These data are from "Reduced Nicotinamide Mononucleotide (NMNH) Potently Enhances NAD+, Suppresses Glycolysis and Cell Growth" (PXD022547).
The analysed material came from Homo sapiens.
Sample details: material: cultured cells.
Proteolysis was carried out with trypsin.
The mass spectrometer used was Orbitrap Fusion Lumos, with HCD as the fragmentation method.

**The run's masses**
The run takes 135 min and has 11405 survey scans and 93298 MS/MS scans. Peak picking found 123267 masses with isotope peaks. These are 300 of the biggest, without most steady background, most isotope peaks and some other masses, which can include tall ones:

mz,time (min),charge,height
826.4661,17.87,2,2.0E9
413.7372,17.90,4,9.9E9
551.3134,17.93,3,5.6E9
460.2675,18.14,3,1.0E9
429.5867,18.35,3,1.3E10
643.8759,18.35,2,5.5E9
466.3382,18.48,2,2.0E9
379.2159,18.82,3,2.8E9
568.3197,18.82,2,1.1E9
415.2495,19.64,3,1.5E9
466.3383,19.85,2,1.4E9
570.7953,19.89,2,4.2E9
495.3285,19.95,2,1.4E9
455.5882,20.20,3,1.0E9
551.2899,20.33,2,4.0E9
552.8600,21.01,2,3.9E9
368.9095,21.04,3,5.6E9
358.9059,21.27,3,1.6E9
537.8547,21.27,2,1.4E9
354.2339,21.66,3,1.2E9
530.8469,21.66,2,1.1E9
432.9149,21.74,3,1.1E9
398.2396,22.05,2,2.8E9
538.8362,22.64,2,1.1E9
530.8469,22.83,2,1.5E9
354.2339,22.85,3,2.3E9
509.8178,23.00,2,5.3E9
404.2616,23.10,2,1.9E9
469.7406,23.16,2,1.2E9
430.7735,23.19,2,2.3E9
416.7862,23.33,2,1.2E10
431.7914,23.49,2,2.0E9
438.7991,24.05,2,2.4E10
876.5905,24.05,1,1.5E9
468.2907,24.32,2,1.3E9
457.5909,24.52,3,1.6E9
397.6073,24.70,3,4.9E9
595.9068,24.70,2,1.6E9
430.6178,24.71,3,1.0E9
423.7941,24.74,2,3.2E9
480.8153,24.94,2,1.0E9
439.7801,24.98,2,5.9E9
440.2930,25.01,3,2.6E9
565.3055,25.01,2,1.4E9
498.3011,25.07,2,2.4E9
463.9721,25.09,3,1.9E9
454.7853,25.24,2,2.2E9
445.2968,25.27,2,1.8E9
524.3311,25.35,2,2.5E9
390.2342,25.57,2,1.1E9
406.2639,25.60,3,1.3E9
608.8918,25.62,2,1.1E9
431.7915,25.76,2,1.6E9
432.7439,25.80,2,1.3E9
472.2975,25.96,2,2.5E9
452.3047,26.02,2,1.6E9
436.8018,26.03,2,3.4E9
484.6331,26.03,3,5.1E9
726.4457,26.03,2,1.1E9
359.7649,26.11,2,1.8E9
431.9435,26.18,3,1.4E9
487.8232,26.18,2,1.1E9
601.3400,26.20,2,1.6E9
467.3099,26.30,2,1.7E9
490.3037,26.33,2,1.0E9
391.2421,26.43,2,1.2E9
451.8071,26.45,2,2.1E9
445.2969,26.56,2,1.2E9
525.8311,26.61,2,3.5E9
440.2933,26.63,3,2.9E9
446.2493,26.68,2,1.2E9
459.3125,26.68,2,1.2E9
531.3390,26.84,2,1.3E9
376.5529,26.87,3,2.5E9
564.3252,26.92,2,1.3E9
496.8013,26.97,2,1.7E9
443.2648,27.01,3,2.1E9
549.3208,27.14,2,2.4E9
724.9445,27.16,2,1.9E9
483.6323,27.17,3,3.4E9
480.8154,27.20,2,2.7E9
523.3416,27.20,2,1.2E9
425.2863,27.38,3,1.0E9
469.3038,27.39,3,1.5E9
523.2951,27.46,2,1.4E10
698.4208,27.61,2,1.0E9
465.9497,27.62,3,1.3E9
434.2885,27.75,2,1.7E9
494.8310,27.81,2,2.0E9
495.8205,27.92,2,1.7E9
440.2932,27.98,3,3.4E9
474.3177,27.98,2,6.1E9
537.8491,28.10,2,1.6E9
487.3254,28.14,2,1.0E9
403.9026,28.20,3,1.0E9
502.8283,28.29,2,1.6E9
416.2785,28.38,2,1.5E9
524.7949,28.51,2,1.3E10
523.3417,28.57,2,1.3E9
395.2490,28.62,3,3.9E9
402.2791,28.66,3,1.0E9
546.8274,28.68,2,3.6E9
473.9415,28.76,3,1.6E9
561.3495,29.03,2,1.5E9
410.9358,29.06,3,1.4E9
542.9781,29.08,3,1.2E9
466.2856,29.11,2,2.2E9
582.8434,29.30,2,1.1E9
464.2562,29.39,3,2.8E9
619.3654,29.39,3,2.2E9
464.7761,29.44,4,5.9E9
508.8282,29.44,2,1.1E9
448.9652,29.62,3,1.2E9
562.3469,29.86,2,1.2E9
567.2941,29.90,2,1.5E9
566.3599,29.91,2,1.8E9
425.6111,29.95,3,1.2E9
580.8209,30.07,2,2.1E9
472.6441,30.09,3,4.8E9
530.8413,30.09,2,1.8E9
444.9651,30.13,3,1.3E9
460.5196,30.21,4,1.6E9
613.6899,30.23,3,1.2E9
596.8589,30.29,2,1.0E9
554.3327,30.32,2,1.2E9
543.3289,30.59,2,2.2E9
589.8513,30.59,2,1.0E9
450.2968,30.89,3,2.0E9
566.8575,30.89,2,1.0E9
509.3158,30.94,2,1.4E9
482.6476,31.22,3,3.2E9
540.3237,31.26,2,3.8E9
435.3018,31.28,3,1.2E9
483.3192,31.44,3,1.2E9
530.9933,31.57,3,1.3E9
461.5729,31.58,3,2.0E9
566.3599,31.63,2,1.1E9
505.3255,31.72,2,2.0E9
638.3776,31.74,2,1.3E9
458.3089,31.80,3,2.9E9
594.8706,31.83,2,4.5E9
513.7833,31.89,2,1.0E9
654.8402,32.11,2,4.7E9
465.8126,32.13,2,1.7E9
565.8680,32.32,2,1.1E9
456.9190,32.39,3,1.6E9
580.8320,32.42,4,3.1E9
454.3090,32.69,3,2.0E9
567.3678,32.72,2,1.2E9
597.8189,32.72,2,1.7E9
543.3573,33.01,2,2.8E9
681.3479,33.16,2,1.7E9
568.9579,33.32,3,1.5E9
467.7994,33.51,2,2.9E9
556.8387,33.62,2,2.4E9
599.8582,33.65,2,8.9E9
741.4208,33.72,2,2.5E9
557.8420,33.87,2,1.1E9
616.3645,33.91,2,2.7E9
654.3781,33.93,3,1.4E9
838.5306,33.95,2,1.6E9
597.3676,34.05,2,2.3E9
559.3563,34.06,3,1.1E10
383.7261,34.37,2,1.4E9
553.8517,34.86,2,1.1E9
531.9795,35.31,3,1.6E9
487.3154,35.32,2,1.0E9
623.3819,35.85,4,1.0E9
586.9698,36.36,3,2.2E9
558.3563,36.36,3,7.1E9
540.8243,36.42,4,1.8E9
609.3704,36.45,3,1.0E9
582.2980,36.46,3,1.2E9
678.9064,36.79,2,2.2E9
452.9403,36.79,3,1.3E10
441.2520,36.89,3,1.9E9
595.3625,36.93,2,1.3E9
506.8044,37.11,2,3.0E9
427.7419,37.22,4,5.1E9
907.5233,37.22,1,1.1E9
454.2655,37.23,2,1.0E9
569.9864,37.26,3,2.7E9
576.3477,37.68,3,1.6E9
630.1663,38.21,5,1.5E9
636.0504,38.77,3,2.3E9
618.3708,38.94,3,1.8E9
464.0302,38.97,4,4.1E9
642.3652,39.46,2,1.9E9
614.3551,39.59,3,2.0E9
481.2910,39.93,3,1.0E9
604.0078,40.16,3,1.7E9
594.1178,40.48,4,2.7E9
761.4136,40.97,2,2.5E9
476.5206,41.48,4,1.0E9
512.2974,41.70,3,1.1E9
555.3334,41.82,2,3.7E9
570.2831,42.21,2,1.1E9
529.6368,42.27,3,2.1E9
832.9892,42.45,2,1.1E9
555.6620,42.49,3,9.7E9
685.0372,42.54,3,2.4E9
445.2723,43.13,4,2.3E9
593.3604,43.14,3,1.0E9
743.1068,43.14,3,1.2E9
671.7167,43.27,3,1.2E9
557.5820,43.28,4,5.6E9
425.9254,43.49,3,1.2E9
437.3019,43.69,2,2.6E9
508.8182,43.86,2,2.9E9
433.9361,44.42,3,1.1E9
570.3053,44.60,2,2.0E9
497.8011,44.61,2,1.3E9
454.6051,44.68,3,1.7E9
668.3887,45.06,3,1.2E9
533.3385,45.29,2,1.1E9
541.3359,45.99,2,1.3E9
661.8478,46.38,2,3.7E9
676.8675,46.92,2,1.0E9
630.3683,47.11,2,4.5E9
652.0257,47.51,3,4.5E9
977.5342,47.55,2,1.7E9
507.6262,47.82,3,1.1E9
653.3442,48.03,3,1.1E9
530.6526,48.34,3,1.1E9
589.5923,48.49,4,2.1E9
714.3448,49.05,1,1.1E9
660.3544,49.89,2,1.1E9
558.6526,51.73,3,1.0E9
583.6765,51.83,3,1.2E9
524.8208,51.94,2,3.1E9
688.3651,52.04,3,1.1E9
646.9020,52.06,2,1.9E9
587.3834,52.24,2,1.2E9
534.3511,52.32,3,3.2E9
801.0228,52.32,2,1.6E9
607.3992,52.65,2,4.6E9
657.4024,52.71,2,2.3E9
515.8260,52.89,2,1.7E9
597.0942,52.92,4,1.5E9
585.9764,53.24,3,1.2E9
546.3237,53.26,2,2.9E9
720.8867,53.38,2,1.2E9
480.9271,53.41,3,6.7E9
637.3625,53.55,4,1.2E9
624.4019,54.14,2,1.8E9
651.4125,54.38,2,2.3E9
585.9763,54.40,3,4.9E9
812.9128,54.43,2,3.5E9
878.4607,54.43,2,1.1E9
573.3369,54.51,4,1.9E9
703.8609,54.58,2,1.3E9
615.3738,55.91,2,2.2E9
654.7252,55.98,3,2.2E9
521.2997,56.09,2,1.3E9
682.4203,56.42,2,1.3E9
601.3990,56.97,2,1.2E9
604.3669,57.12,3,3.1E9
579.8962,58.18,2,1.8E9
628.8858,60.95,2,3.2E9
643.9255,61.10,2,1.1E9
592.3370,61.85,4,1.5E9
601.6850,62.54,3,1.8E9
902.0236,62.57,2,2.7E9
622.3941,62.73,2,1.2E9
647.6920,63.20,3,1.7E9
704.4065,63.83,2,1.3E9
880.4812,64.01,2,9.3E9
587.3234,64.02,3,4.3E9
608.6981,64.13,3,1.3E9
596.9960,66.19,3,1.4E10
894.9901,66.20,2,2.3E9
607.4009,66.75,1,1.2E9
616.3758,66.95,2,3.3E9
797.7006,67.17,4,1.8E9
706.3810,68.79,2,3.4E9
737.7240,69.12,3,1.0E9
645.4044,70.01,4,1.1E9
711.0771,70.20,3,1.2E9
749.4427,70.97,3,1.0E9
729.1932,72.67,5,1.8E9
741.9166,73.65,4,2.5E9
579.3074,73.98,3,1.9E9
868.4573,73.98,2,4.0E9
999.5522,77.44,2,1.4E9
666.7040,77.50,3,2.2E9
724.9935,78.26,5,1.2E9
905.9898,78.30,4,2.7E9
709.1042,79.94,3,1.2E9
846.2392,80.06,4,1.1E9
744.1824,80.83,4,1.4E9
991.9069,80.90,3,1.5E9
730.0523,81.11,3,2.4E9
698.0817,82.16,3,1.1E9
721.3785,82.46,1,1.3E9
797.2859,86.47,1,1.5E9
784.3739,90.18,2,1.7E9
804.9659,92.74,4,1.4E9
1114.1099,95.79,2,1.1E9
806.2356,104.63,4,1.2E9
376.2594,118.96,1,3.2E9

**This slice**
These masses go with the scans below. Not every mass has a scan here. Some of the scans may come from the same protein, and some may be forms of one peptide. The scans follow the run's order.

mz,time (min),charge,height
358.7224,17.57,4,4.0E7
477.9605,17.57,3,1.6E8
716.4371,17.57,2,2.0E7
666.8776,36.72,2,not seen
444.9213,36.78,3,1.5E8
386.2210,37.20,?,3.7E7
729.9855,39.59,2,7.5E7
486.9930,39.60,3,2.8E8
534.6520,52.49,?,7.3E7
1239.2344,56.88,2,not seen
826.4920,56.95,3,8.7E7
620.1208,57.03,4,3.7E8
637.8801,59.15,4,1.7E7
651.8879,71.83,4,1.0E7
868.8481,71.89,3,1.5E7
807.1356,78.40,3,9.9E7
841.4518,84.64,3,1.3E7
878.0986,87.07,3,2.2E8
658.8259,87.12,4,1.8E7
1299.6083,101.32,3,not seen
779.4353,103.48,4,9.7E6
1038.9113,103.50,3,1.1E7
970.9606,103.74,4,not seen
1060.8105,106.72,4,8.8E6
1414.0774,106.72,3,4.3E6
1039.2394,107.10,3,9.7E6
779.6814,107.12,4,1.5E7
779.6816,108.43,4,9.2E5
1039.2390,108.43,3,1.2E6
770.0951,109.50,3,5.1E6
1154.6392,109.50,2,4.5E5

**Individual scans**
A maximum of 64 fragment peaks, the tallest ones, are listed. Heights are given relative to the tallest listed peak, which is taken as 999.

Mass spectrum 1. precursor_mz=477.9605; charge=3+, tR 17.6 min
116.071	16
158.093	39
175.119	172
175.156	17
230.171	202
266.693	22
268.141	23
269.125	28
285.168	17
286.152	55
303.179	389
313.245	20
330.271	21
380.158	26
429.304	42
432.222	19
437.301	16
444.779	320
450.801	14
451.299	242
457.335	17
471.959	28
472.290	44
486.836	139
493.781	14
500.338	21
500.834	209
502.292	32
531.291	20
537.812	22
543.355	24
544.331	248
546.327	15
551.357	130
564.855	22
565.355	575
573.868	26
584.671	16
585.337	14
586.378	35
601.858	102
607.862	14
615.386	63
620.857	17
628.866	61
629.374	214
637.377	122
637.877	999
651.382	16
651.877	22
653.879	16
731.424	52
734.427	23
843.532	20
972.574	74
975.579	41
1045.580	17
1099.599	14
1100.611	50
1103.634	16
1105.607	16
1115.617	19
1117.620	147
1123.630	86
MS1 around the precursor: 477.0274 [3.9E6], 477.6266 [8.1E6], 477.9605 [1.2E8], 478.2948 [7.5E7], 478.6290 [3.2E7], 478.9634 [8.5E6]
Assigned peaks:
y1 +R	175.12
y2 +Q	303.18
y3 +E	432.22
y4 +V	531.29
y5++ +K(tmt)	444.78
y6++ +D	502.29
y7++ +A	537.81
b2 +(tmt)-KA	429.30
b3 +D	544.33
b4++ +K(tmt)	451.30
b5++ +V	500.83
b6++ +E	565.36
y1-NH3	158.09
y2-H2O	285.17
y2-NH3	286.15
y6-NH3++	493.78
a1	330.27
prec-H2O+++	471.96
prec-NH3+++	472.29
K(tmt)V internal	457.34
K(tmt)VE internal	586.38
cleaved tag	230.17
Candidate: (tmt)-KADK(tmt)VEQR (confidence 0.55); alternatively K(tmt)ADK(tmt)VEQR (confidence 0.40)
From: T-complex protein 1 subunit eta (CCT7, Q99832)

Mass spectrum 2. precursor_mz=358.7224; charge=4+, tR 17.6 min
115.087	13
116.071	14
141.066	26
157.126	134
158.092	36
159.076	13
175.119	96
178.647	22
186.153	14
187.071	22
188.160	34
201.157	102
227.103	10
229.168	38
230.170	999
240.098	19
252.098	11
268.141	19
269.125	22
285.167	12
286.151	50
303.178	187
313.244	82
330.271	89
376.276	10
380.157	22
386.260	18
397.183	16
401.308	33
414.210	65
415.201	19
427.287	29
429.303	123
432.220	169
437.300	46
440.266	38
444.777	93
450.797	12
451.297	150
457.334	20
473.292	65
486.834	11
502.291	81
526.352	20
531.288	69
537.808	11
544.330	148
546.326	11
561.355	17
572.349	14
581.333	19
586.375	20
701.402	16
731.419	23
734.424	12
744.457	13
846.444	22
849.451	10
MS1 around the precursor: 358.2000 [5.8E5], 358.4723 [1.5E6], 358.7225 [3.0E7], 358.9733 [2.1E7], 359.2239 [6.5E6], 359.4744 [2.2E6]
Assigned peaks:
y1 +R	175.12
y2 +Q	303.18
y3 +E	432.22
y4 +V	531.29
y5++ +K(tmt)	444.78
y6++ +D	502.29
y7++ +A	537.81
b2 +K(tmt)A	429.30
b3 +D	544.33
b4++ +K(tmt)	451.30
y1-NH3	158.09
y2-H2O	285.17
y2-NH3	286.15
y3-H2O	414.21
a1	330.27
a2	401.31
AD-CO internal	159.08
AD internal	187.07
K(tmt)V internal	457.33
DK(tmt) internal	473.29
K(tmt)VE internal	586.38
DK(tmt)VE internal	701.40
cleaved tag	230.17
Candidate: K(tmt)ADK(tmt)VEQR (confidence 0.95)
From: T-complex protein 1 subunit eta (CCT7, Q99832)

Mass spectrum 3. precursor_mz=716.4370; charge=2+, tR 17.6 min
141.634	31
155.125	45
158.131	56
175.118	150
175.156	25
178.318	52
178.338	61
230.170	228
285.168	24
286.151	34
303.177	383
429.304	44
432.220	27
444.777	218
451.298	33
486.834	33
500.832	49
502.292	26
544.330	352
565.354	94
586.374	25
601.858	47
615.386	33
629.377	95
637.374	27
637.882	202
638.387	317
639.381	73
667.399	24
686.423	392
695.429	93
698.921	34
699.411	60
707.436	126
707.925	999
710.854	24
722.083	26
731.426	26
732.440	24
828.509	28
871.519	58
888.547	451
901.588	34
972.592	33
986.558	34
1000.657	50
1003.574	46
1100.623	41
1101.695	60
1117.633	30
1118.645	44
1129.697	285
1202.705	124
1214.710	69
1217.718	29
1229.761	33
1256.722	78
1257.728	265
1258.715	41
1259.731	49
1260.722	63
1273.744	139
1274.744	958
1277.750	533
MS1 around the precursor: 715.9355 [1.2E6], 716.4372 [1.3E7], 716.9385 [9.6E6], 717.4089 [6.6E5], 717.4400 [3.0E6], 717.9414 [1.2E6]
Assigned peaks:
y1 +R	175.12
y2 +Q	303.18
y3 +E	432.22
y5 +K(tmt)V	888.55
y5++	444.78
y6 +D	1003.57
y6++	502.29
b2 +K(tmt)A	429.30
b3 +D	544.33
b4 +K(tmt)	901.59
b4++	451.30
b5 +V	1000.66
b5++	500.83
b6 +E	1129.70
b6++	565.35
b7++ +Q	629.38
y2-H2O	285.17
y2-NH3	286.15
y5-NH3	871.52
prec-H2O++	707.44
prec-NH3++	707.93
K(tmt)VE internal	586.37
cleaved tag	230.17
Candidate: K(tmt)ADK(tmt)VEQR (confidence 0.40); alternatively (tmt)-KADK(tmt)VEQR (confidence 0.20)
From: T-complex protein 1 subunit eta (CCT7, Q99832), if the peptide is right

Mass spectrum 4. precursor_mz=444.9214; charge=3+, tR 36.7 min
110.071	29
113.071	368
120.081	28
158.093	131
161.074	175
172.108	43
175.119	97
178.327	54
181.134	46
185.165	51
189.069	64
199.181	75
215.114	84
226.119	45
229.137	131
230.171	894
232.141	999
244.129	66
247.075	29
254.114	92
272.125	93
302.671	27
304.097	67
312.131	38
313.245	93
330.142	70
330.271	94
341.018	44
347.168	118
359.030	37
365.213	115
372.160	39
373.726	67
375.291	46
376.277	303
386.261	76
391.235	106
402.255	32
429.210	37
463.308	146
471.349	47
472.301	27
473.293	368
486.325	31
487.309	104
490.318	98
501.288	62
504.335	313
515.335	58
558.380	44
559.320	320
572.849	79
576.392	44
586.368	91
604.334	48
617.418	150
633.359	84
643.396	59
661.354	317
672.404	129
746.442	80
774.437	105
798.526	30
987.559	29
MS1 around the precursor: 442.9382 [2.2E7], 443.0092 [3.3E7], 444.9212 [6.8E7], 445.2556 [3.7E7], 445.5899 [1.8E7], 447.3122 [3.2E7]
Assigned peaks:
y1 +R	175.12
y2 +G	232.14
y3 +D	347.17
y5 +IV	559.32
y6 +L	672.40
y7++ +K(tmt)	515.34
y8++ +D	572.85
b2 +GM	189.07
b3 +D	304.10
b4 +K(tmt)	661.35
b5 +L	774.44
y1-NH3	158.09
y2-NH3	215.11
y3-NH3	330.14
y4-NH3	429.21
a2	161.07
a4	633.36
a5	746.44
VDG internal	272.13
MDK(tmt) internal	604.33
cleaved tag	230.17
Candidate: GMDK(tmt)LIVDGR (confidence 0.99)
From: T-complex protein 1 subunit eta (CCT7, Q99832)

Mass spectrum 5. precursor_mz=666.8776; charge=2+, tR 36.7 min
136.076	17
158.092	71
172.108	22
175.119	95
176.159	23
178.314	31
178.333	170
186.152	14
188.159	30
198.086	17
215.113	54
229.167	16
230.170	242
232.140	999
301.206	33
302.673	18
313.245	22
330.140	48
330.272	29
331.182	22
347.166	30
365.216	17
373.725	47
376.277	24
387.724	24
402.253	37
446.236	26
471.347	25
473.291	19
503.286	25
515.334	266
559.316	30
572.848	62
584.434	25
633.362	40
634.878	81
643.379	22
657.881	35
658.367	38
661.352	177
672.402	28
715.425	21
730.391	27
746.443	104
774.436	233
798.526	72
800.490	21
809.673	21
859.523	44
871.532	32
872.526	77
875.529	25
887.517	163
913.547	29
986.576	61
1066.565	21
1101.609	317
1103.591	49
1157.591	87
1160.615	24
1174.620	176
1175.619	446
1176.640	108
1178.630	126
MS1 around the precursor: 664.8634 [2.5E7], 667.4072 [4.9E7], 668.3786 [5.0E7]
Same neutral mass as scan 4, in a different charge state and at about the same time. The peaks in common include scan 4's b5, y1, y2, y3, y5, y6, y7++ and y8++.
Assigned peaks:
y1 +R	175.12
y2 +G	232.14
y3 +D	347.17
y4 +V	446.24
y5 +I	559.32
y6 +L	672.40
y7++ +K(tmt)	515.33
y8++ +D	572.85
b4	661.35
b5 +L	774.44
b5++	387.72
b6 +I	887.52
b7 +V	986.58
b8 +D	1101.61
y1-NH3	158.09
y2-NH3	215.11
y3-NH3	330.14
a5	746.44
a6	859.52
prec-H2O++	657.88
prec-NH3++	658.37
K(tmt)L internal	471.35
DK(tmt) internal	473.29
K(tmt)LI internal	584.43
cleaved tag	230.17
Candidate: GMDK(tmt)LIVDGR (confidence 0.99)
From: T-complex protein 1 subunit eta (CCT7, Q99832)

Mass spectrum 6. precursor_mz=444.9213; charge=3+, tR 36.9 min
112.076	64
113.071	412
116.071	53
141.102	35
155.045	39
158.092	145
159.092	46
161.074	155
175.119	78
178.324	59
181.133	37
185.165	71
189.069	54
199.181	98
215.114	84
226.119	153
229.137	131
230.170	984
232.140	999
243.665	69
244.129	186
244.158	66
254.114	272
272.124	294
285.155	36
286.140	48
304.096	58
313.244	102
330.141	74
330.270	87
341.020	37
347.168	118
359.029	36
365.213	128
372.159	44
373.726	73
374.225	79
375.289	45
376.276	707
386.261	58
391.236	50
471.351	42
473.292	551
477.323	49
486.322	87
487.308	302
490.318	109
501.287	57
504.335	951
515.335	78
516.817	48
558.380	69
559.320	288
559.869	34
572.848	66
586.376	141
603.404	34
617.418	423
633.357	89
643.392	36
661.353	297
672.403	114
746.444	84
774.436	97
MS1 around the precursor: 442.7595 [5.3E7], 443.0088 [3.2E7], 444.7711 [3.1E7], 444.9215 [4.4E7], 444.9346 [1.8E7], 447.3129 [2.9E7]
Same precursor as scan 4 and at about the same time. Shared peaks include scan 4's b5, y1, y2, y3, y5, y6, y7++ and y8++.
Assigned peaks:
y1 +R	175.12
y2 +G	232.14
y3 +D	347.17
y5 +IV	559.32
y6 +L	672.40
y7++ +K(tmt)	515.34
y8++ +D	572.85
b2 +GM	189.07
b3 +D	304.10
b4 +K(tmt)	661.35
b5 +L	774.44
y1-NH3	158.09
y2-NH3	215.11
y3-NH3	330.14
a2	161.07
a4	633.36
a5	746.44
VDG internal	272.12
DK(tmt)L internal	586.38
cleaved tag	230.17
Candidate: GMDK(tmt)LIVDGR (confidence 0.99)
From: T-complex protein 1 subunit eta (CCT7, Q99832)

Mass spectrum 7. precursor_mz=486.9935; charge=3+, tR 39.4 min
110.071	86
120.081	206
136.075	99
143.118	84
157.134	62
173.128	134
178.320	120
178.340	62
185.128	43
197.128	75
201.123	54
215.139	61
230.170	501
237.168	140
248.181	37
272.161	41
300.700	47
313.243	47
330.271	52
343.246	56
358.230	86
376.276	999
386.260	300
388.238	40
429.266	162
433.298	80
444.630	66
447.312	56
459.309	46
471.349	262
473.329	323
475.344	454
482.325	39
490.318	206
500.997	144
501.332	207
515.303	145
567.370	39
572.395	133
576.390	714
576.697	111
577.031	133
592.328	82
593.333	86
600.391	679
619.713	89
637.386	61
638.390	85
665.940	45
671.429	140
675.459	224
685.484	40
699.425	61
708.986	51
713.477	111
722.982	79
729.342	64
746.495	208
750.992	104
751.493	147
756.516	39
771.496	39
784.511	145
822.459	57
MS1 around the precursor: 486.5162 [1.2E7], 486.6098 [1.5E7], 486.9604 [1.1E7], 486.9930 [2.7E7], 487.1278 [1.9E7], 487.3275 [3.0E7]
Assigned peaks:
y1 +K(tmt)	376.28
y2 +V	475.34
y3 +T	576.39
y4 +V	675.46
y5 +A	746.50
b2 +IK(tmt)	471.35
b3 +E	600.39
b3++	300.70
b4 +I	713.48
b5 +A	784.51
a3	572.40
a4	685.48
a5	756.52
IA-CO internal	157.13
VT-CO internal	173.13
IA internal	185.13
VT internal	201.12
AVT internal	272.16
K(tmt)EIA internal	671.43
cleaved tag	230.17
Candidate: IK(tmt)EIAVTVK(tmt) (confidence 0.99)
From: T-complex protein 1 subunit eta (CCT7, Q99832)

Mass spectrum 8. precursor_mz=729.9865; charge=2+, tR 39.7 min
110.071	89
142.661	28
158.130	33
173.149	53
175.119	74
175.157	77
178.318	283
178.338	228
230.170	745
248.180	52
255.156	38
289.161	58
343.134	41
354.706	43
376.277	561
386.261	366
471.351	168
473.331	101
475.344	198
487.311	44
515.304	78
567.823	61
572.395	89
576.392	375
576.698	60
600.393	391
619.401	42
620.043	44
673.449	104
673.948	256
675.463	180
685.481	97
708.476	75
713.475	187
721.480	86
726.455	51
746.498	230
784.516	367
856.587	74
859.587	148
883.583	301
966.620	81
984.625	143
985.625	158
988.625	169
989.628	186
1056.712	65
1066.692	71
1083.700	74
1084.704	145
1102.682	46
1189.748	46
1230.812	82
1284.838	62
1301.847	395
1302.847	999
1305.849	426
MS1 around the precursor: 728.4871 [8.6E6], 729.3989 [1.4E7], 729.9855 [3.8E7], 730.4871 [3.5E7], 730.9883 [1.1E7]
Same neutral mass as scan 7, in a different charge state and at about the same time. Shared peaks include scan 7's b3, b4, b5, y1, y2, y3, y4 and y5.
Assigned peaks:
y1 +K(tmt)	376.28
y2 +V	475.34
y3 +T	576.39
y4 +V	675.46
y5 +A	746.50
y6 +I	859.59
y7 +E	988.63
y8++ +K(tmt)	673.45
b2 +IK(tmt)	471.35
b3 +E	600.39
b4 +I	713.48
b5 +A	784.52
b6 +V	883.58
b7 +T	984.63
b8 +V	1083.70
b7-H2O	966.62
a3	572.40
a4	685.48
prec-NH3++	721.48
cleaved tag	230.17
b7 M+1	985.63
y7 M+1	989.63
Candidate: IK(tmt)EIAVTVK(tmt) (confidence 0.99)
From: T-complex protein 1 subunit eta (CCT7, Q99832)

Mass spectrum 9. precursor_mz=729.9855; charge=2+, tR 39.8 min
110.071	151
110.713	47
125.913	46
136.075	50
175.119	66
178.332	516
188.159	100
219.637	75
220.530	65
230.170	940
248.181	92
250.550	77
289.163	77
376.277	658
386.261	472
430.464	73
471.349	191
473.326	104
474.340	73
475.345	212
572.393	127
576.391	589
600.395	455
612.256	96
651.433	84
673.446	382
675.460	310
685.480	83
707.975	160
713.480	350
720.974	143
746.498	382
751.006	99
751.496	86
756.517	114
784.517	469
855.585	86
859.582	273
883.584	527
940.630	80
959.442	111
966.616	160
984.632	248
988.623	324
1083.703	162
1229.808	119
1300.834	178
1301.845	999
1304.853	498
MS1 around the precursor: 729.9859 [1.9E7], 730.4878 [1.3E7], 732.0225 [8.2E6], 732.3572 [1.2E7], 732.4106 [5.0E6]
Same precursor as scan 8 and at about the same time. The peaks in common include that scan's y1, y2, y3, y4, y5, y6, y7 and y8++.
Assigned peaks:
y1 +K(tmt)	376.28
y2 +V	475.35
y3 +T	576.39
y4 +V	675.46
y5 +A	746.50
y6 +I	859.58
y7 +E	988.62
y8++ +K(tmt)	673.45
b2 +IK(tmt)	471.35
b3 +E	600.40
b4 +I	713.48
b5 +A	784.52
b6 +V	883.58
b7 +T	984.63
b8 +V	1083.70
b7-H2O	966.62
a3	572.39
a4	685.48
a5	756.52
a6	855.59
prec-H2O++	720.97
cleaved tag	230.17
Candidate: IK(tmt)EIAVTVK(tmt) (confidence 0.99)
From: T-complex protein 1 subunit eta (CCT7, Q99832)

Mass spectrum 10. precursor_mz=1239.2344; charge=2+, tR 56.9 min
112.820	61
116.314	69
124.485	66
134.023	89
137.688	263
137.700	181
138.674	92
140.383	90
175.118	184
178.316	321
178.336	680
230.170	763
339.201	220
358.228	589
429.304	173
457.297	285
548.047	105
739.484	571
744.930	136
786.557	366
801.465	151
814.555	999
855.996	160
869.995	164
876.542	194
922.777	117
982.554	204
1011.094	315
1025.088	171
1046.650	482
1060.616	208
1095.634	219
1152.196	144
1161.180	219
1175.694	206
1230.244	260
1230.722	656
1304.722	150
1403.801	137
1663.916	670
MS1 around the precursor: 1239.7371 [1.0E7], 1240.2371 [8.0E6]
Assigned peaks:
y1 +R	175.12
y6	739.48
y7 +H	876.54
y9 +GL	1046.65
y10 +E	1175.69
y11 +E	1304.72
y12 +V	1403.80
y14 +PY	1663.92
y15++ +K(tmt)	1011.09
y16++ +V	1060.62
b1 +(tmt)-Q	358.23
b2 +V	457.30
b3 +K(tmt)	814.56
b9++	744.93
b10++ +L	801.47
b11++ +H	870.00
b13++ +PQ	982.55
b15++ +II	1095.63
b16++ +I	1152.20
a2	429.30
a3	786.56
prec-H2O++	1230.24
prec-NH3++	1230.72
PQI internal	339.20
cleaved tag	230.17
Candidate: (tmt)-QVK(tmt)PYVEEGLHPQIIIR (confidence 0.99)
From: T-complex protein 1 subunit eta (CCT7, Q99832)

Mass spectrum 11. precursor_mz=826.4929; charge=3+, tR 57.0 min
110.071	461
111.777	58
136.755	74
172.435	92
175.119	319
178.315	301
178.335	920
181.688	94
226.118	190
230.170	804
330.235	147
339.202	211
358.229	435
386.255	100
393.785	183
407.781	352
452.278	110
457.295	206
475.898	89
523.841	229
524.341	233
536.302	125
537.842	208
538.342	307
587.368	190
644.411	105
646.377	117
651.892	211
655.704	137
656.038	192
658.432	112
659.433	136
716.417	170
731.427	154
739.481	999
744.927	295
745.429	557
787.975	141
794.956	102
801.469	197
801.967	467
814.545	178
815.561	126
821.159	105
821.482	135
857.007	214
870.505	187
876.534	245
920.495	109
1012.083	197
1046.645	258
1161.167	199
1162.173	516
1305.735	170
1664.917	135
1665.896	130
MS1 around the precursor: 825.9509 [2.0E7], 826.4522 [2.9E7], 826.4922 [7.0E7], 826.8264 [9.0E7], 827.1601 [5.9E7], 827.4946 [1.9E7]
The same neutral mass as scan 10, at another charge and at about the same time. The peaks in common include that scan's b2, b3, b9++, b10++, y1, y6, y7 and y9.
Assigned peaks:
y1 +R	175.12
y6	739.48
y7 +H	876.53
y9 +GL	1046.65
b1 +(tmt)-Q	358.23
b2 +V	457.30
b3 +K(tmt)	814.55
b3++	407.78
b5++ +PY	537.84
b6++ +V	587.37
b7++ +E	651.89
b8++ +E	716.42
b9++ +G	744.93
b10++ +L	801.47
a1	330.24
PQI internal	339.20
immonium H	110.07
cleaved tag	230.17
Candidate: (tmt)-QVK(tmt)PYVEEGLHPQIIIR (confidence 0.99)
From: T-complex protein 1 subunit eta (CCT7, Q99832)

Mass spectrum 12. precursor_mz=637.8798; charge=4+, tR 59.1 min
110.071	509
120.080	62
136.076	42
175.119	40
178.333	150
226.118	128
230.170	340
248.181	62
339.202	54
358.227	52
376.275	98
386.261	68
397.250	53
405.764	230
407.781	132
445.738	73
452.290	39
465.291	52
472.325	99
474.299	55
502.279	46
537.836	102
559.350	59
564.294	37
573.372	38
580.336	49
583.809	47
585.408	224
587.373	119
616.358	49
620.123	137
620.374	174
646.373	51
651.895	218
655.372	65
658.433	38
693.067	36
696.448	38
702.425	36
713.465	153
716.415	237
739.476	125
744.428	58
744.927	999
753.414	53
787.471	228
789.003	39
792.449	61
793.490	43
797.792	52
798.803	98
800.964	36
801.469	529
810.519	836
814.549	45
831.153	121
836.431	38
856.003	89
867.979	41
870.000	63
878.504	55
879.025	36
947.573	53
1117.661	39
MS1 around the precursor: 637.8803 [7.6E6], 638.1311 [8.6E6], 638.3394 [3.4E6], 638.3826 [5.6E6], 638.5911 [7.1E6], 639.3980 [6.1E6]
Compared with scan 11, this peptide measures about 71.03 Da heavier. Recurring here: scan 11's b3, b3++, b5++, b6++, b7++, b8++, b9++ and b10++. Shifted by that mass: that scan's y6 to 810.52 (y7 here), y7 to 947.57 (y8 here).
Assigned peaks:
y4	472.33
y5 +I	585.41
y6 +Q	713.47
y7 +P	810.52
y7++	405.76
y8 +H	947.57
y10++ +GL	559.35
y15++	867.98
b1 +(tmt)-Q	358.23
b3 +VK(tmt)	814.55
b3++	407.78
b5++ +PY	537.84
b6++ +V	587.37
b7++ +E	651.90
b8++ +E	716.42
b9++ +G	744.93
b10++ +L	801.47
b11++ +H	870.00
b11+++	580.34
b13+++ +PQ	655.37
b14+++ +I	693.07
y7-NH3	793.49
y7-NH3++	397.25
PQ internal	226.12
PQI internal	339.20
PQII internal	452.29
immonium H	110.07
immonium Y	136.08
cleaved tag	230.17
Candidate: (tmt)-QVK(tmt)PYVEEGLHPQIIIRA (confidence 0.99)
From: T-complex protein 1 subunit eta (CCT7, Q99832)

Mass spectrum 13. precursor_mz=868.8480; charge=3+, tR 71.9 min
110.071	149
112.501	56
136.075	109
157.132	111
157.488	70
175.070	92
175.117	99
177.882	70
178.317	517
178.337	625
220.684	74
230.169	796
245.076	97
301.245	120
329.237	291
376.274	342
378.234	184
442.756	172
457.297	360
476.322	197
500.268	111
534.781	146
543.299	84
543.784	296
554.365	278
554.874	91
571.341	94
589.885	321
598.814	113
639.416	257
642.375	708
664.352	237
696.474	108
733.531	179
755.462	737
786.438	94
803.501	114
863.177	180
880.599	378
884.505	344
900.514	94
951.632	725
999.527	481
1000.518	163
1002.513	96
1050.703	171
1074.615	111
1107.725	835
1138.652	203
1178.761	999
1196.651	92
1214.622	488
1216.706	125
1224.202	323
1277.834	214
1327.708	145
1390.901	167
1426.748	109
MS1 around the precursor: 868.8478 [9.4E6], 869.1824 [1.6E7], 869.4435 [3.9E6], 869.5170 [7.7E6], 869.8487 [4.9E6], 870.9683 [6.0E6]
Assigned peaks:
y1 +K(tmt)	376.27
y2 +K(tmt)	733.53
y3 +F	880.60
y4 +A	951.63
y4++	476.32
y5 +V	1050.70
y6 +G	1107.73
y6++	554.37
y7 +A	1178.76
y7++	589.89
y8 +V	1277.83
y8++	639.42
y9 +L	1390.90
y11++ +SQ	803.50
y17++	1074.62
y18++ +Q	1138.65
b1 +(tmt)-V	329.24
b2 +Q	457.30
b4 +GG	571.34
b5 +A	642.38
b6 +L	755.46
b7 +E	884.51
b8 +D	999.53
b10 +SQ	1214.62
b11 +L	1327.71
b12 +V	1426.75
a1	301.25
prec-NH3+++	863.18
ED internal	245.08
cleaved tag	230.17
Candidate: (tmt)-VQGGALEDSQLVAGVAFK(tmt)K(tmt) (confidence 0.99)
From: T-complex protein 1 subunit eta (CCT7, Q99832)

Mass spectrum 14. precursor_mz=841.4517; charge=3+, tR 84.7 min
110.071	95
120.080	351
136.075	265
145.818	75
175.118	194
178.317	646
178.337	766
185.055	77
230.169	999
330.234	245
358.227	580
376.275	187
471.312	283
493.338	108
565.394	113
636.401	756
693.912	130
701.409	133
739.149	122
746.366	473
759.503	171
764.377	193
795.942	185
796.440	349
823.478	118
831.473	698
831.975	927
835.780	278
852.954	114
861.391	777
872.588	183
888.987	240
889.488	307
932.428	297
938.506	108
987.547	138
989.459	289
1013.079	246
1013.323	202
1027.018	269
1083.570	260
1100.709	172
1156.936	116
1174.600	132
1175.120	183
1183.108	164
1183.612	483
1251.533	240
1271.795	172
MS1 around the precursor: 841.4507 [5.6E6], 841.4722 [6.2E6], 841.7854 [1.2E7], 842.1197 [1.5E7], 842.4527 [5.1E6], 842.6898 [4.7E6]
Assigned peaks:
y1 +R	175.12
y4 +NK(tmt)L	759.50
y5 +L	872.59
y6++ +I	493.34
y9 +ATN	1271.80
y9++	636.40
y10++ +D	693.91
y13++ +AGF	831.47
y14++ +N(deam)	888.99
b1 +(tmt)-Q	358.23
b2 +L	471.31
b4 +C(cam)D	746.37
b5 +N(deam)	861.39
b6 +A	932.43
b7 +G	989.46
b9 +FD	1251.53
b17++	1174.60
a1	330.23
prec-NH3+++	835.78
immonium F	120.08
cleaved tag	230.17
y13++ M+1	831.98
y14++ M+1	889.49
Candidate: (tmt)-QLC(cam)DN(deam)AGFDATNILNK(tmt)LR (confidence 0.99)
From: T-complex protein 1 subunit eta (CCT7, Q99832)

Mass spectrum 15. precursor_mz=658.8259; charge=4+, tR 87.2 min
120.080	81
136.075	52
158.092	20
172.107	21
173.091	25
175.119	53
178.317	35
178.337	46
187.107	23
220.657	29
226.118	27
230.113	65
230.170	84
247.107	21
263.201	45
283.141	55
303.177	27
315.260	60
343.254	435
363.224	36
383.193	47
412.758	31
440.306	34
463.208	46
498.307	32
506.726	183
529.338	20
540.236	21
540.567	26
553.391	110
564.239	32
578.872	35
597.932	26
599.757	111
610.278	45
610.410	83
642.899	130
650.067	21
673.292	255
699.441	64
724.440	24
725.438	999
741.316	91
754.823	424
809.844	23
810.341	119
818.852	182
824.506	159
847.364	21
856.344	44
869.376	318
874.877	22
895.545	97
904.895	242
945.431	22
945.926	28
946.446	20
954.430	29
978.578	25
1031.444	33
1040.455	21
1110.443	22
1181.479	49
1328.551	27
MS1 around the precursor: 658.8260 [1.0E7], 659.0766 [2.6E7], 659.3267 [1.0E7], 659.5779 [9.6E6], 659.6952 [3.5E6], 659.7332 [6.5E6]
Assigned peaks:
y1 +R	175.12
y3 +AG	303.18
y4 +C(cam)	463.21
y5 +F	610.28
y6 +M	741.32
y7 +D	856.34
y8++ +R	506.73
y9++ +D	564.24
y10++ +A	599.76
y11++ +F	673.29
y12++ +Y	754.82
y13++ +Q	818.85
y14++ +T	869.38
y15++ +A	904.90
y16++ +V	954.43
y18++ +GD	1040.46
b1 +(tmt)-L	343.25
b2 +P	440.31
b3 +I	553.39
b4 +G	610.41
b5 +D	725.44
b6 +V	824.51
b7 +A	895.55
y1-NH3	158.09
y9-NH3	1110.44
y10-NH3	1181.48
y11-NH3	1328.55
y13-H2O++	809.84
y13-NH3++	810.34
y16-H2O++	945.43
y18-H2O++	1031.44
b8-H2O	978.58
a1	315.26
AT internal	173.09
TQ internal	230.11
PIGD internal	383.19
immonium F	120.08
immonium Y	136.08
cleaved tag	230.17
y16-H2O++ M+1	945.93
Candidate: (tmt)-LPIGDVATQYFADRDMFC(cam)AGR (confidence 0.99)
From: T-complex protein 1 subunit eta (CCT7, Q99832)

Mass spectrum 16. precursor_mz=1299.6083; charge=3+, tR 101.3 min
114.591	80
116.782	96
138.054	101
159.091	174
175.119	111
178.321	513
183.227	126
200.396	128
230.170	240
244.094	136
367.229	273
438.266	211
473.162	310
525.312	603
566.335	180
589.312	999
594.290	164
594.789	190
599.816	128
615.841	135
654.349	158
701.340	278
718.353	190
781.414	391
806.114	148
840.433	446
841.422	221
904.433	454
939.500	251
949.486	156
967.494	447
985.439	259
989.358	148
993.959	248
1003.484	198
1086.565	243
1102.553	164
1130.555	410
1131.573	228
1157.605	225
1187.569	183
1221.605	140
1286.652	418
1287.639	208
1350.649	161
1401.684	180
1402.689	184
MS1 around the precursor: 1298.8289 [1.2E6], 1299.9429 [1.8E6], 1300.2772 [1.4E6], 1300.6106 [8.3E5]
Assigned peaks:
y1 +R	175.12
y5	589.31
y6 +E	718.35
y7 +W	904.43
y10 +AFV	1221.61
y11 +E	1350.65
b1 +(tmt)-H	367.23
b2 +A	438.27
b6	781.41
b7 +W	967.49
b8 +Y	1130.56
b9 +G	1187.57
b9++	594.29
b10 +V	1286.65
b11 +D	1401.68
b11++	701.34
b16++	993.96
y5-CH4SO	525.31
y7-CH4SO	840.43
y9-CH4SO	1086.57
y10-CH4SO	1157.61
b7-H2O	949.49
b16-NH3++	985.44
a7	939.50
NE internal	244.09
NNED internal	473.16
immonium W	159.09
cleaved tag	230.17
b9++ M+1	594.79
b11 M+1	1402.69
Candidate: (tmt)-HAQGGTWYGVDINNEDIADNFEAFVWEPAM(ox)VR (confidence 0.99)
From: T-complex protein 1 subunit eta (CCT7, Q99832)

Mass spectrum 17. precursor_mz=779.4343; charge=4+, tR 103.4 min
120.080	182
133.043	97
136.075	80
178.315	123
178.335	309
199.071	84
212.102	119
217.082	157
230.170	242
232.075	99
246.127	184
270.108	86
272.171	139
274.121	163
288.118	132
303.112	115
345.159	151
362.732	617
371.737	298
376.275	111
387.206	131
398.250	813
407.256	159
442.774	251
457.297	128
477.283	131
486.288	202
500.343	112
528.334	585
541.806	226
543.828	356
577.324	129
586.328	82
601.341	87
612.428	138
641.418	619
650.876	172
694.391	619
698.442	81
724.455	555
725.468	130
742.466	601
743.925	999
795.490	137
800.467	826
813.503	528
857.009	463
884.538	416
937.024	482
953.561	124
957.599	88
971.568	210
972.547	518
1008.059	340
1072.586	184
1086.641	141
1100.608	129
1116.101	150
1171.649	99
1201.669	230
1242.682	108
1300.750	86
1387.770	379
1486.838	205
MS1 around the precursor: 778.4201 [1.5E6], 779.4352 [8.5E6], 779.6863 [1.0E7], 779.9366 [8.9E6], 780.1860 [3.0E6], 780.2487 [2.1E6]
Assigned peaks:
y2 +PR	272.17
y6	957.60
y7 +E	1086.64
y7++	543.83
y8 +D	1201.67
y8++	601.34
y9 +V	1300.75
y9++	650.88
y10 +S	1387.77
y10++	694.39
y11 +V	1486.84
y11++	743.93
y12++ +I	800.47
y13++ +L	857.01
y14++ +C(cam)	937.02
y15++ +A	972.55
y16++ +A	1008.06
y17++ +E	1072.59
y18++ +S	1116.10
b2 +(tmt)-IN	457.30
b3 +A	528.33
b4 +L	641.42
b5 +T	742.47
b6 +A	813.50
b7 +A	884.54
b8 +S	971.57
b9 +E	1100.61
b10 +A	1171.65
b11 +A	1242.68
b5-H2O	724.46
b6-H2O	795.49
b8-H2O	953.56
a3	500.34
SE-H2O internal	199.07
NP internal	212.10
SE internal	217.08
AC(cam) internal	232.08
C(cam)L-CO internal	246.13
ASE-H2O internal	270.11
C(cam)L internal	274.12
ASE internal	288.12
AAC(cam) internal	303.11
AC(cam)L internal	345.16
C(cam)LI internal	387.21
immonium C(cam)	133.04
cleaved tag	230.17
Candidate: (tmt)-INALTAASEAAC(cam)LIVSVDETIK(tmt)NPR (confidence 0.99)
From: T-complex protein 1 subunit eta (CCT7, Q99832)

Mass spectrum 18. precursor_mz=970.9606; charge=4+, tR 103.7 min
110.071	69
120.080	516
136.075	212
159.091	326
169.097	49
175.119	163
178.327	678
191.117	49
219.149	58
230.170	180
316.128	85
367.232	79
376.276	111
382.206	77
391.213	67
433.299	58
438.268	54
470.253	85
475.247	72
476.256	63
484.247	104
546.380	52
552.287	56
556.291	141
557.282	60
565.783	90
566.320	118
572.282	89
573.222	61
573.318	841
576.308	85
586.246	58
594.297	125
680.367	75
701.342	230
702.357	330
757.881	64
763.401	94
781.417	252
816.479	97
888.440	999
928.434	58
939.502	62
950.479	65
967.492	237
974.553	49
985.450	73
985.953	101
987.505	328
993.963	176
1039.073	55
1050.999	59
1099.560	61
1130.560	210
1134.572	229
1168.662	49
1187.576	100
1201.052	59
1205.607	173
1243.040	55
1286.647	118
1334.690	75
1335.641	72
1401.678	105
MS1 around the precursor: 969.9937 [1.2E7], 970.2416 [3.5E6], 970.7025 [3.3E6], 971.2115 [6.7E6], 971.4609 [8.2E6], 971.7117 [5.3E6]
Relative to scan 16, this peptide measures about 15.99 Da lighter. Shared peaks include scan 16's b8, b9, b9++, b10, b11, b11++, b16++ and y1. Shifted by that mass: scan 16's y5 to 573.32, y6 to 702.36, y7 to 888.44, y10 to 1205.61.
Assigned peaks:
y1 +R	175.12
y4 +AMV	476.26
y5 +P	573.32
y6 +E	702.36
y7 +W	888.44
y8 +V	987.51
y9 +F	1134.57
y10 +A	1205.61
b1 +(tmt)-H	367.23
b2 +A	438.27
b3 +Q	566.32
b5 +GG	680.37
b6 +T	781.42
b6++	391.21
b7 +W	967.49
b7++	484.25
b8 +Y	1130.56
b8++	565.78
b9 +G	1187.58
b9++	594.30
b10 +V	1286.65
b11 +D	1401.68
b11++	701.34
b12++ +I	757.88
b16++	993.96
y5-NH3	556.29
b6-H2O	763.40
b6-H2O++	382.21
b7-NH3	950.48
b7-H2O++	475.25
b16-NH3++	985.45
a7	939.50
PA internal	169.10
WE internal	316.13
immonium H	110.07
immonium F	120.08
immonium Y	136.08
immonium W	159.09
cleaved tag	230.17
b16-NH3++ M+1	985.95
Candidate: (tmt)-HAQGGTWYGVDINNEDIADNFEAFVWEPAMVR (confidence 0.99)
From: T-complex protein 1 subunit eta (CCT7, Q99832)

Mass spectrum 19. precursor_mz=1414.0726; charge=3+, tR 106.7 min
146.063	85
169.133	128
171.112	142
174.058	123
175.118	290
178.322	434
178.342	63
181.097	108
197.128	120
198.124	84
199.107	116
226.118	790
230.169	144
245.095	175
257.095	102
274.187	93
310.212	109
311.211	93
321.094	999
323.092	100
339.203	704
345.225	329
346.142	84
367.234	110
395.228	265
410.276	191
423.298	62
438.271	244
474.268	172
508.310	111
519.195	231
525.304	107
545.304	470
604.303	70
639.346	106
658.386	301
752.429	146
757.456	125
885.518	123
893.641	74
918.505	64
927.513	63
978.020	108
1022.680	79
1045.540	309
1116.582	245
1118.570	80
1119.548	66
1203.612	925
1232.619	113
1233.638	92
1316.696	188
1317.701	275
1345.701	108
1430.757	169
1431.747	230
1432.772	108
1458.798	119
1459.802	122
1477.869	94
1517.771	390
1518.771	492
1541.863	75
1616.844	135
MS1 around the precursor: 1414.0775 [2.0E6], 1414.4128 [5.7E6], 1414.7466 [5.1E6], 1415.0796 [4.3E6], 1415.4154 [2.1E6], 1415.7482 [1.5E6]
Assigned peaks:
y1 +R	175.12
y2 +V	274.19
y3 +A	345.23
y4 +E	474.27
y5 +A	545.30
y6 +I	658.39
y7 +V	757.46
y8 +Q	885.52
y9 +C(cam)	1045.54
y10 +A	1116.58
y11 +S	1203.61
y12 +I	1316.70
y13 +N	1430.76
y14 +S	1517.77
y15 +V	1616.84
y18++ +PQL	978.02
b1 +(ac)-M	174.06
b2 +M(ox)	321.09
b4 +PT	519.20
b2-CH4SO	257.10
a1	146.06
PV-CO internal	169.13
GI internal	171.11
PT-H2O internal	181.10
PV internal	197.13
PQ-CO internal	198.12
PT internal	199.11
PQ internal	226.12
M(ox)P internal	245.10
PVI internal	310.21
IPQ internal	339.20
M(ox)PT internal	346.14
PTPV internal	395.23
PVIL internal	423.30
PQLV internal	438.27
PTPVI internal	508.31
PQLVS internal	525.30
PQLVSN internal	639.35
PVILLK(tmt) internal	893.64
cleaved tag	230.17
y12 M+1	1317.70
y14 M+1	1518.77
Candidate: (ac)-MM(ox)PTPVILLK(tmt)EGTDSSQGIPQLVSNISAC(cam)QVIAEAVR (confidence 0.95); alternatively (ac)-M(ox)MPTPVILLK(tmt)EGTDSSQGIPQLVSNISAC(cam)QVIAEAVR (confidence 0.05)
From: T-complex protein 1 subunit eta (CCT7, Q99832)

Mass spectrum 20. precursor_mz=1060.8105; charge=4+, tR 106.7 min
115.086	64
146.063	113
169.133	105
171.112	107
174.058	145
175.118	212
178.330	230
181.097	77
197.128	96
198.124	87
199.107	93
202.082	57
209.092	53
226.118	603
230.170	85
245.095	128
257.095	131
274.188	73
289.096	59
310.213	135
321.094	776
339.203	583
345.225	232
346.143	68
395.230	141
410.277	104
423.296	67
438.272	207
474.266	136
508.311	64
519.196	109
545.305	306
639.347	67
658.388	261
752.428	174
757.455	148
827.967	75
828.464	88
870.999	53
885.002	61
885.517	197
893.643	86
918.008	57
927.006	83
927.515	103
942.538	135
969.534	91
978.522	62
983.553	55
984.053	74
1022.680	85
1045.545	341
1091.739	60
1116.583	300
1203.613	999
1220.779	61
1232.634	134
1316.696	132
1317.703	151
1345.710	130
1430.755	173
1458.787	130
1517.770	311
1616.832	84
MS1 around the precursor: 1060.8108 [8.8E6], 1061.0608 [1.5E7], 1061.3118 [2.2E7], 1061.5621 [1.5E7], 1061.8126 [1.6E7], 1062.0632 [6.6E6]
The same neutral mass as scan 19, at another charge and at about the same time. Recurring here: that scan's y7, y8, y9, y10, y11, y12, y14 and y15.
Assigned peaks:
y1 +R	175.12
y2 +V	274.19
y3 +A	345.23
y4 +E	474.27
y5 +A	545.31
y6 +I	658.39
y7 +V	757.46
y8 +Q	885.52
y9 +C(cam)	1045.55
y10 +A	1116.58
y11 +S	1203.61
y12 +I	1316.70
y14 +SN	1517.77
y15 +V	1616.83
b1 +(ac)-M	174.06
b2 +M(ox)	321.09
b4 +PT	519.20
b2-CH4SO	257.10
a1	146.06
PV-CO internal	169.13
GI internal	171.11
PT-H2O internal	181.10
PV internal	197.13
PQ-CO internal	198.12
PT internal	199.11
SN internal	202.08
PQ internal	226.12
M(ox)P internal	245.10
C(cam)Q internal	289.10
PVI internal	310.21
IPQ internal	339.20
M(ox)PT internal	346.14
PTPV internal	395.23
PVIL internal	423.30
PQLV internal	438.27
PTPVI internal	508.31
PQLVSN internal	639.35
PVILLK(tmt) internal	893.64
cleaved tag	230.17
y12 M+1	1317.70
Candidate: (ac)-MM(ox)PTPVILLK(tmt)EGTDSSQGIPQLVSNISAC(cam)QVIAEAVR (confidence 0.85); alternatively (ac)-M(ox)MPTPVILLK(tmt)EGTDSSQGIPQLVSNISAC(cam)QVIAEAVR (confidence 0.10)
From: T-complex protein 1 subunit eta (CCT7, Q99832)

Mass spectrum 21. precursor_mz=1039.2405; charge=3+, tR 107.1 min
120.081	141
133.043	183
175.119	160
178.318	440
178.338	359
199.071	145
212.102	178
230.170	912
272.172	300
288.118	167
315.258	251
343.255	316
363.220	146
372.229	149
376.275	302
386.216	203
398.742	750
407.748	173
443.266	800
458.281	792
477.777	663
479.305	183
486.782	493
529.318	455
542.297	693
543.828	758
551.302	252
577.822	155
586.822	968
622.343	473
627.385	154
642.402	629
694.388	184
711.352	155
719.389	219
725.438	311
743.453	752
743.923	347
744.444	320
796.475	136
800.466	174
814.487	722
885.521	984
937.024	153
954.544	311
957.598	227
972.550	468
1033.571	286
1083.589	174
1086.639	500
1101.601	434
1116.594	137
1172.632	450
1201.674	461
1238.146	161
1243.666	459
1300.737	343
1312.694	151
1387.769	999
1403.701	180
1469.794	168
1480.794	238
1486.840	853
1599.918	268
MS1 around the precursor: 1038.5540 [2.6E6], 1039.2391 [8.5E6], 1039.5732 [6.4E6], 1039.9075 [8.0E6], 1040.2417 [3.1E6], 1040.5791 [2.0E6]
Relative to scan 17, this peptide measures about 0.99 Da heavier. Recurring here: scan 17's y8, y9, y10, y10++, y11, y11++, y12++ and y14++. Shifted by that mass: scan 17's b2 to 458.28, b3 to 529.32, b4 to 642.40, b5 to 743.45, b6 to 814.49.
Assigned peaks:
y1 +R	175.12
y2 +P	272.17
y3 +N	386.22
y6 +TIK(tmt)	957.60
y6++	479.31
y7 +E	1086.64
y7++	543.83
y8 +D	1201.67
y9 +V	1300.74
y10 +S	1387.77
y10++	694.39
y11 +V	1486.84
y11++	743.92
y12 +I	1599.92
y12++	800.47
y14++ +C(cam)L	937.02
b1 +(tmt)-I	343.26
b2 +N(deam)	458.28
b3 +A	529.32
b4 +L	642.40
b5 +T	743.45
b6 +A	814.49
b7 +A	885.52
b8 +S	972.55
b9 +E	1101.60
b10 +A	1172.63
b11 +A	1243.67
b12 +C(cam)	1403.70
b5-H2O	725.44
b6-H2O	796.48
b8-H2O	954.54
b9-H2O	1083.59
a1	315.26
prec-NH3+++	1033.57
NP internal	212.10
ASE internal	288.12
immonium C(cam)	133.04
cleaved tag	230.17
Candidate: (tmt)-IN(deam)ALTAASEAAC(cam)LIVSVDETIK(tmt)NPR (confidence 0.99)
From: T-complex protein 1 subunit eta (CCT7, Q99832)

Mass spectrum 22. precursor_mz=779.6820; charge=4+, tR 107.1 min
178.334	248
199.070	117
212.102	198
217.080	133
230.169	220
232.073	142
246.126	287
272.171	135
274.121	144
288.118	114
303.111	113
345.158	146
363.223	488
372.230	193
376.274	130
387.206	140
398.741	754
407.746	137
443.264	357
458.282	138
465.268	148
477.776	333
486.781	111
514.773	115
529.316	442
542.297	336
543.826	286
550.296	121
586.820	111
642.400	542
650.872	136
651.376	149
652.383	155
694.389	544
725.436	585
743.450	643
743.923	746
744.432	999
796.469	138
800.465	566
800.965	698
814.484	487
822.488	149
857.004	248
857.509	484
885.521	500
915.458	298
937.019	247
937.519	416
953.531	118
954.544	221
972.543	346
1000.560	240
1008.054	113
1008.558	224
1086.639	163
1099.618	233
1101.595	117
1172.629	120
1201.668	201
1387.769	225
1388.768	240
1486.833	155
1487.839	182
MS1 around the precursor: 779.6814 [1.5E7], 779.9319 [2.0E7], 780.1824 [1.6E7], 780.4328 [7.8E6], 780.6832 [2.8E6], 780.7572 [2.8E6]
Same neutral mass as scan 21, at another charge and at about the same time. Shared peaks include that scan's y7++, y8, y10, y10++, y11, y11++, y12++ and y14++.
Assigned peaks:
y2 +PR	272.17
y7	1086.64
y7++	543.83
y8 +D	1201.67
y9++ +V	650.87
y10 +S	1387.77
y10++	694.39
y11 +V	1486.83
y11++	743.92
y12++ +I	800.47
y13++ +L	857.00
y14++ +C(cam)	937.02
y16++ +AA	1008.05
b2 +(tmt)-IN(deam)	458.28
b3 +A	529.32
b4 +L	642.40
b5 +T	743.45
b6 +A	814.48
b7 +A	885.52
b8 +S	972.54
b9 +E	1101.60
b10 +A	1172.63
b5-H2O	725.44
b6-H2O	796.47
b8-H2O	954.54
SE-H2O internal	199.07
NP internal	212.10
SE internal	217.08
AC(cam) internal	232.07
C(cam)L-CO internal	246.13
C(cam)L internal	274.12
ASE internal	288.12
AAC(cam) internal	303.11
AC(cam)L internal	345.16
C(cam)LI internal	387.21
cleaved tag	230.17
y9++ M+1	651.38
y12++ M+1	800.97
y13++ M+1	857.51
y14++ M+1	937.52
y16++ M+1	1008.56
y10 M+1	1388.77
y11 M+1	1487.84
Candidate: (tmt)-IN(deam)ALTAASEAAC(cam)LIVSVDETIK(tmt)NPR (confidence 0.98)
From: T-complex protein 1 subunit eta (CCT7, Q99832)

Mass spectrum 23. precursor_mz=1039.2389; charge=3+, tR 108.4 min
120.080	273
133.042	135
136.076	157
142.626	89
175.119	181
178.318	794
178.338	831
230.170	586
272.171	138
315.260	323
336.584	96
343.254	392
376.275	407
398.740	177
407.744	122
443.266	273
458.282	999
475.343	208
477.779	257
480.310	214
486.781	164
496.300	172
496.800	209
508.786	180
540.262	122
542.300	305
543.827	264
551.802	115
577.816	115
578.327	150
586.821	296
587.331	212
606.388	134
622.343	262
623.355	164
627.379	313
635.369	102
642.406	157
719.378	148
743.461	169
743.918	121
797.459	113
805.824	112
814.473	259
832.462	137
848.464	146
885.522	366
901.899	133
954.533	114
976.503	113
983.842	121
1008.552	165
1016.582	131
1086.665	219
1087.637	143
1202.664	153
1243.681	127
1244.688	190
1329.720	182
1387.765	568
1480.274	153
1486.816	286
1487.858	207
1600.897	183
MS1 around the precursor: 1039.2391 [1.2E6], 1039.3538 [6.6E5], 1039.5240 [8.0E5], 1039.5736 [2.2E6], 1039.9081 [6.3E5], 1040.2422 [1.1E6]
Same neutral mass as scan 22, at another charge. Recurring here: that scan's b5, b6, b7, y2, y7++, y10, y11 and y11++.
Assigned peaks:
y1 +R	175.12
y2 +P	272.17
y7	1086.67
y7++	543.83
y10 +SVD	1387.77
y11 +V	1486.82
y11++	743.92
y23++	1329.72
b1 +(tmt)-I	343.25
b2 +N(deam)	458.28
b4 +AL	642.41
b5 +T	743.46
b6 +A	814.47
b7 +A	885.52
b11	1243.68
b6-NH3	797.46
b8-H2O	954.53
a1	315.26
immonium C(cam)	133.04
cleaved tag	230.17
b11 M+1	1244.69
Candidate: (tmt)-IN(deam)ALTAASEAAC(cam)LIVSVDETIK(tmt)NPR (confidence 0.99)
From: T-complex protein 1 subunit eta (CCT7, Q99832)

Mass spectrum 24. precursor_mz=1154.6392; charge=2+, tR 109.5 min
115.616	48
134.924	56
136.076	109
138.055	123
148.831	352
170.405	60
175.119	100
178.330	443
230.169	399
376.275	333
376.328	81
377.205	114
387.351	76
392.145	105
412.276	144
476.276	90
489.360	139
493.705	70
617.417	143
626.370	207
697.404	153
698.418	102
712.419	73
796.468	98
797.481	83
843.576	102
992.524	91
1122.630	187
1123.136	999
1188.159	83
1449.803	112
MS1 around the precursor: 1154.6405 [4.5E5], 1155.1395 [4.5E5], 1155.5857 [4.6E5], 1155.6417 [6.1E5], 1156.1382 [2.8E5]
Assigned peaks:
y1 +K(tmt)	376.28
y2 +L	489.36
y3 +Q	617.42
b1 +(tmt)-M(ox)	377.21
b2 +V	476.28
b2-CH4SO	412.28
b4-CH4SO	626.37
b5-CH4SO	697.40
cleaved tag	230.17
Candidate: (tmt)-M(ox)VVDAVMMLDDLLQLK(tmt) (confidence 0.90)
From: T-complex protein 1 subunit eta (CCT7, Q99832)

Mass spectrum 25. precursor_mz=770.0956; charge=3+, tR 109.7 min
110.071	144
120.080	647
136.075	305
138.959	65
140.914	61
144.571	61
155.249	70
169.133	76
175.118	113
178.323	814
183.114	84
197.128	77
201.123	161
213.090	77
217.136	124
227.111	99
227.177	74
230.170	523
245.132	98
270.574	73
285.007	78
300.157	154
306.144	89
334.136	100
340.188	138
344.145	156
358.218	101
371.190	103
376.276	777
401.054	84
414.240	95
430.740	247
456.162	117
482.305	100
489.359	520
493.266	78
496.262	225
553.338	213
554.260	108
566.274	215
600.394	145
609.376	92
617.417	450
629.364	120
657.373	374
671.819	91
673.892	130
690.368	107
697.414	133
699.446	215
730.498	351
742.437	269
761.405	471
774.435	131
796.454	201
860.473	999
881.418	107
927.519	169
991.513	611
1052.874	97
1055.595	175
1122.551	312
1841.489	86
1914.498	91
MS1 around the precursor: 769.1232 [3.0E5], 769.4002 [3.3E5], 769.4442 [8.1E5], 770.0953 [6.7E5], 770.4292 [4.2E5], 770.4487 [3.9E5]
The same neutral mass as scan 24, at another charge and at about the same time. The peaks in common include scan 24's y1, y2 and y3.
Assigned peaks:
y1 +K(tmt)	376.28
y2 +L	489.36
y3 +Q	617.42
y4 +L	730.50
y11++	774.44
b4	690.37
b5 +A	761.41
b6 +V	860.47
b7 +M	991.51
b8 +M	1122.55
y3-NH3	600.39
b7-CH4SO	927.52
LDD internal	344.15
cleaved tag	230.17
Candidate: (tmt)-M(ox)VVDAVMMLDDLLQLK(tmt) (confidence 0.99)
From: T-complex protein 1 subunit eta (CCT7, Q99832)

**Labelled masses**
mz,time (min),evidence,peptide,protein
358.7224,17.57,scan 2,K(tmt)ADK(tmt)VEQR,CCT7
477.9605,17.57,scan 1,(tmt)-KADK(tmt)VEQR (site uncertain),CCT7
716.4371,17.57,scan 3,K(tmt)ADK(tmt)VEQR (only a guess),"CCT7, if the peptide is right"
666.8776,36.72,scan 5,GMDK(tmt)LIVDGR,CCT7
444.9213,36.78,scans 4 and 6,GMDK(tmt)LIVDGR,CCT7
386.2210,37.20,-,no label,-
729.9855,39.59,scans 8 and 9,IK(tmt)EIAVTVK(tmt),CCT7
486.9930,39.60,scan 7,IK(tmt)EIAVTVK(tmt),CCT7
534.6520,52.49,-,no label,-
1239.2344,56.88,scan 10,(tmt)-QVK(tmt)PYVEEGLHPQIIIR,CCT7
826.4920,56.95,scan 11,(tmt)-QVK(tmt)PYVEEGLHPQIIIR,CCT7
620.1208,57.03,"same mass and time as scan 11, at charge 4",(tmt)-QVK(tmt)PYVEEGLHPQIIIR,CCT7
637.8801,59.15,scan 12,(tmt)-QVK(tmt)PYVEEGLHPQIIIRA,CCT7
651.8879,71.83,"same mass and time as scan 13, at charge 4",(tmt)-VQGGALEDSQLVAGVAFK(tmt)K(tmt),CCT7
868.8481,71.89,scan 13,(tmt)-VQGGALEDSQLVAGVAFK(tmt)K(tmt),CCT7
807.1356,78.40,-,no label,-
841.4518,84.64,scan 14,(tmt)-QLC(cam)DN(deam)AGFDATNILNK(tmt)LR,CCT7
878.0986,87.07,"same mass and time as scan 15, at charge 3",(tmt)-LPIGDVATQYFADRDMFC(cam)AGR,CCT7
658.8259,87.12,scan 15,(tmt)-LPIGDVATQYFADRDMFC(cam)AGR,CCT7
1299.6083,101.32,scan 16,(tmt)-HAQGGTWYGVDINNEDIADNFEAFVWEPAM(ox)VR,CCT7
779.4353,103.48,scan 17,(tmt)-INALTAASEAAC(cam)LIVSVDETIK(tmt)NPR,CCT7
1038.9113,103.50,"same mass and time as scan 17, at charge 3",(tmt)-INALTAASEAAC(cam)LIVSVDETIK(tmt)NPR,CCT7
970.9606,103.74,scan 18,(tmt)-HAQGGTWYGVDINNEDIADNFEAFVWEPAMVR,CCT7
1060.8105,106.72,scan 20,(ac)-MM(ox)PTPVILLK(tmt)EGTDSSQGIPQLVSNISAC(cam)QVIAEAVR (site uncertain),CCT7
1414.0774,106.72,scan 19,(ac)-MM(ox)PTPVILLK(tmt)EGTDSSQGIPQLVSNISAC(cam)QVIAEAVR (site uncertain),CCT7
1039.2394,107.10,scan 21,(tmt)-IN(deam)ALTAASEAAC(cam)LIVSVDETIK(tmt)NPR,CCT7
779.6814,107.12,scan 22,(tmt)-IN(deam)ALTAASEAAC(cam)LIVSVDETIK(tmt)NPR,CCT7
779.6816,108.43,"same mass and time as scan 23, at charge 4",(tmt)-IN(deam)ALTAASEAAC(cam)LIVSVDETIK(tmt)NPR,CCT7
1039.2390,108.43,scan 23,(tmt)-IN(deam)ALTAASEAAC(cam)LIVSVDETIK(tmt)NPR,CCT7
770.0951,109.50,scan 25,(tmt)-M(ox)VVDAVMMLDDLLQLK(tmt),CCT7
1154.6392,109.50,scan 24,(tmt)-M(ox)VVDAVMMLDDLLQLK(tmt),CCT7

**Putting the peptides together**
- Scans 1, 2, 4, 5, 6, 7, 8, 9, 10, 11, 12, 13, 14, 15, 16, 17, 18, 19, 20, 21, 22, 23, 24 and 25: 12 peptides of T-complex protein 1 subunit eta (CCT7, Q99832). These scans cover residues 1-37, 44-53, 107-124, 136-152, 178-193, 200-218, 293-313, 448-465 and 468-524 of its 543 residues. Scan 3 may belong here too.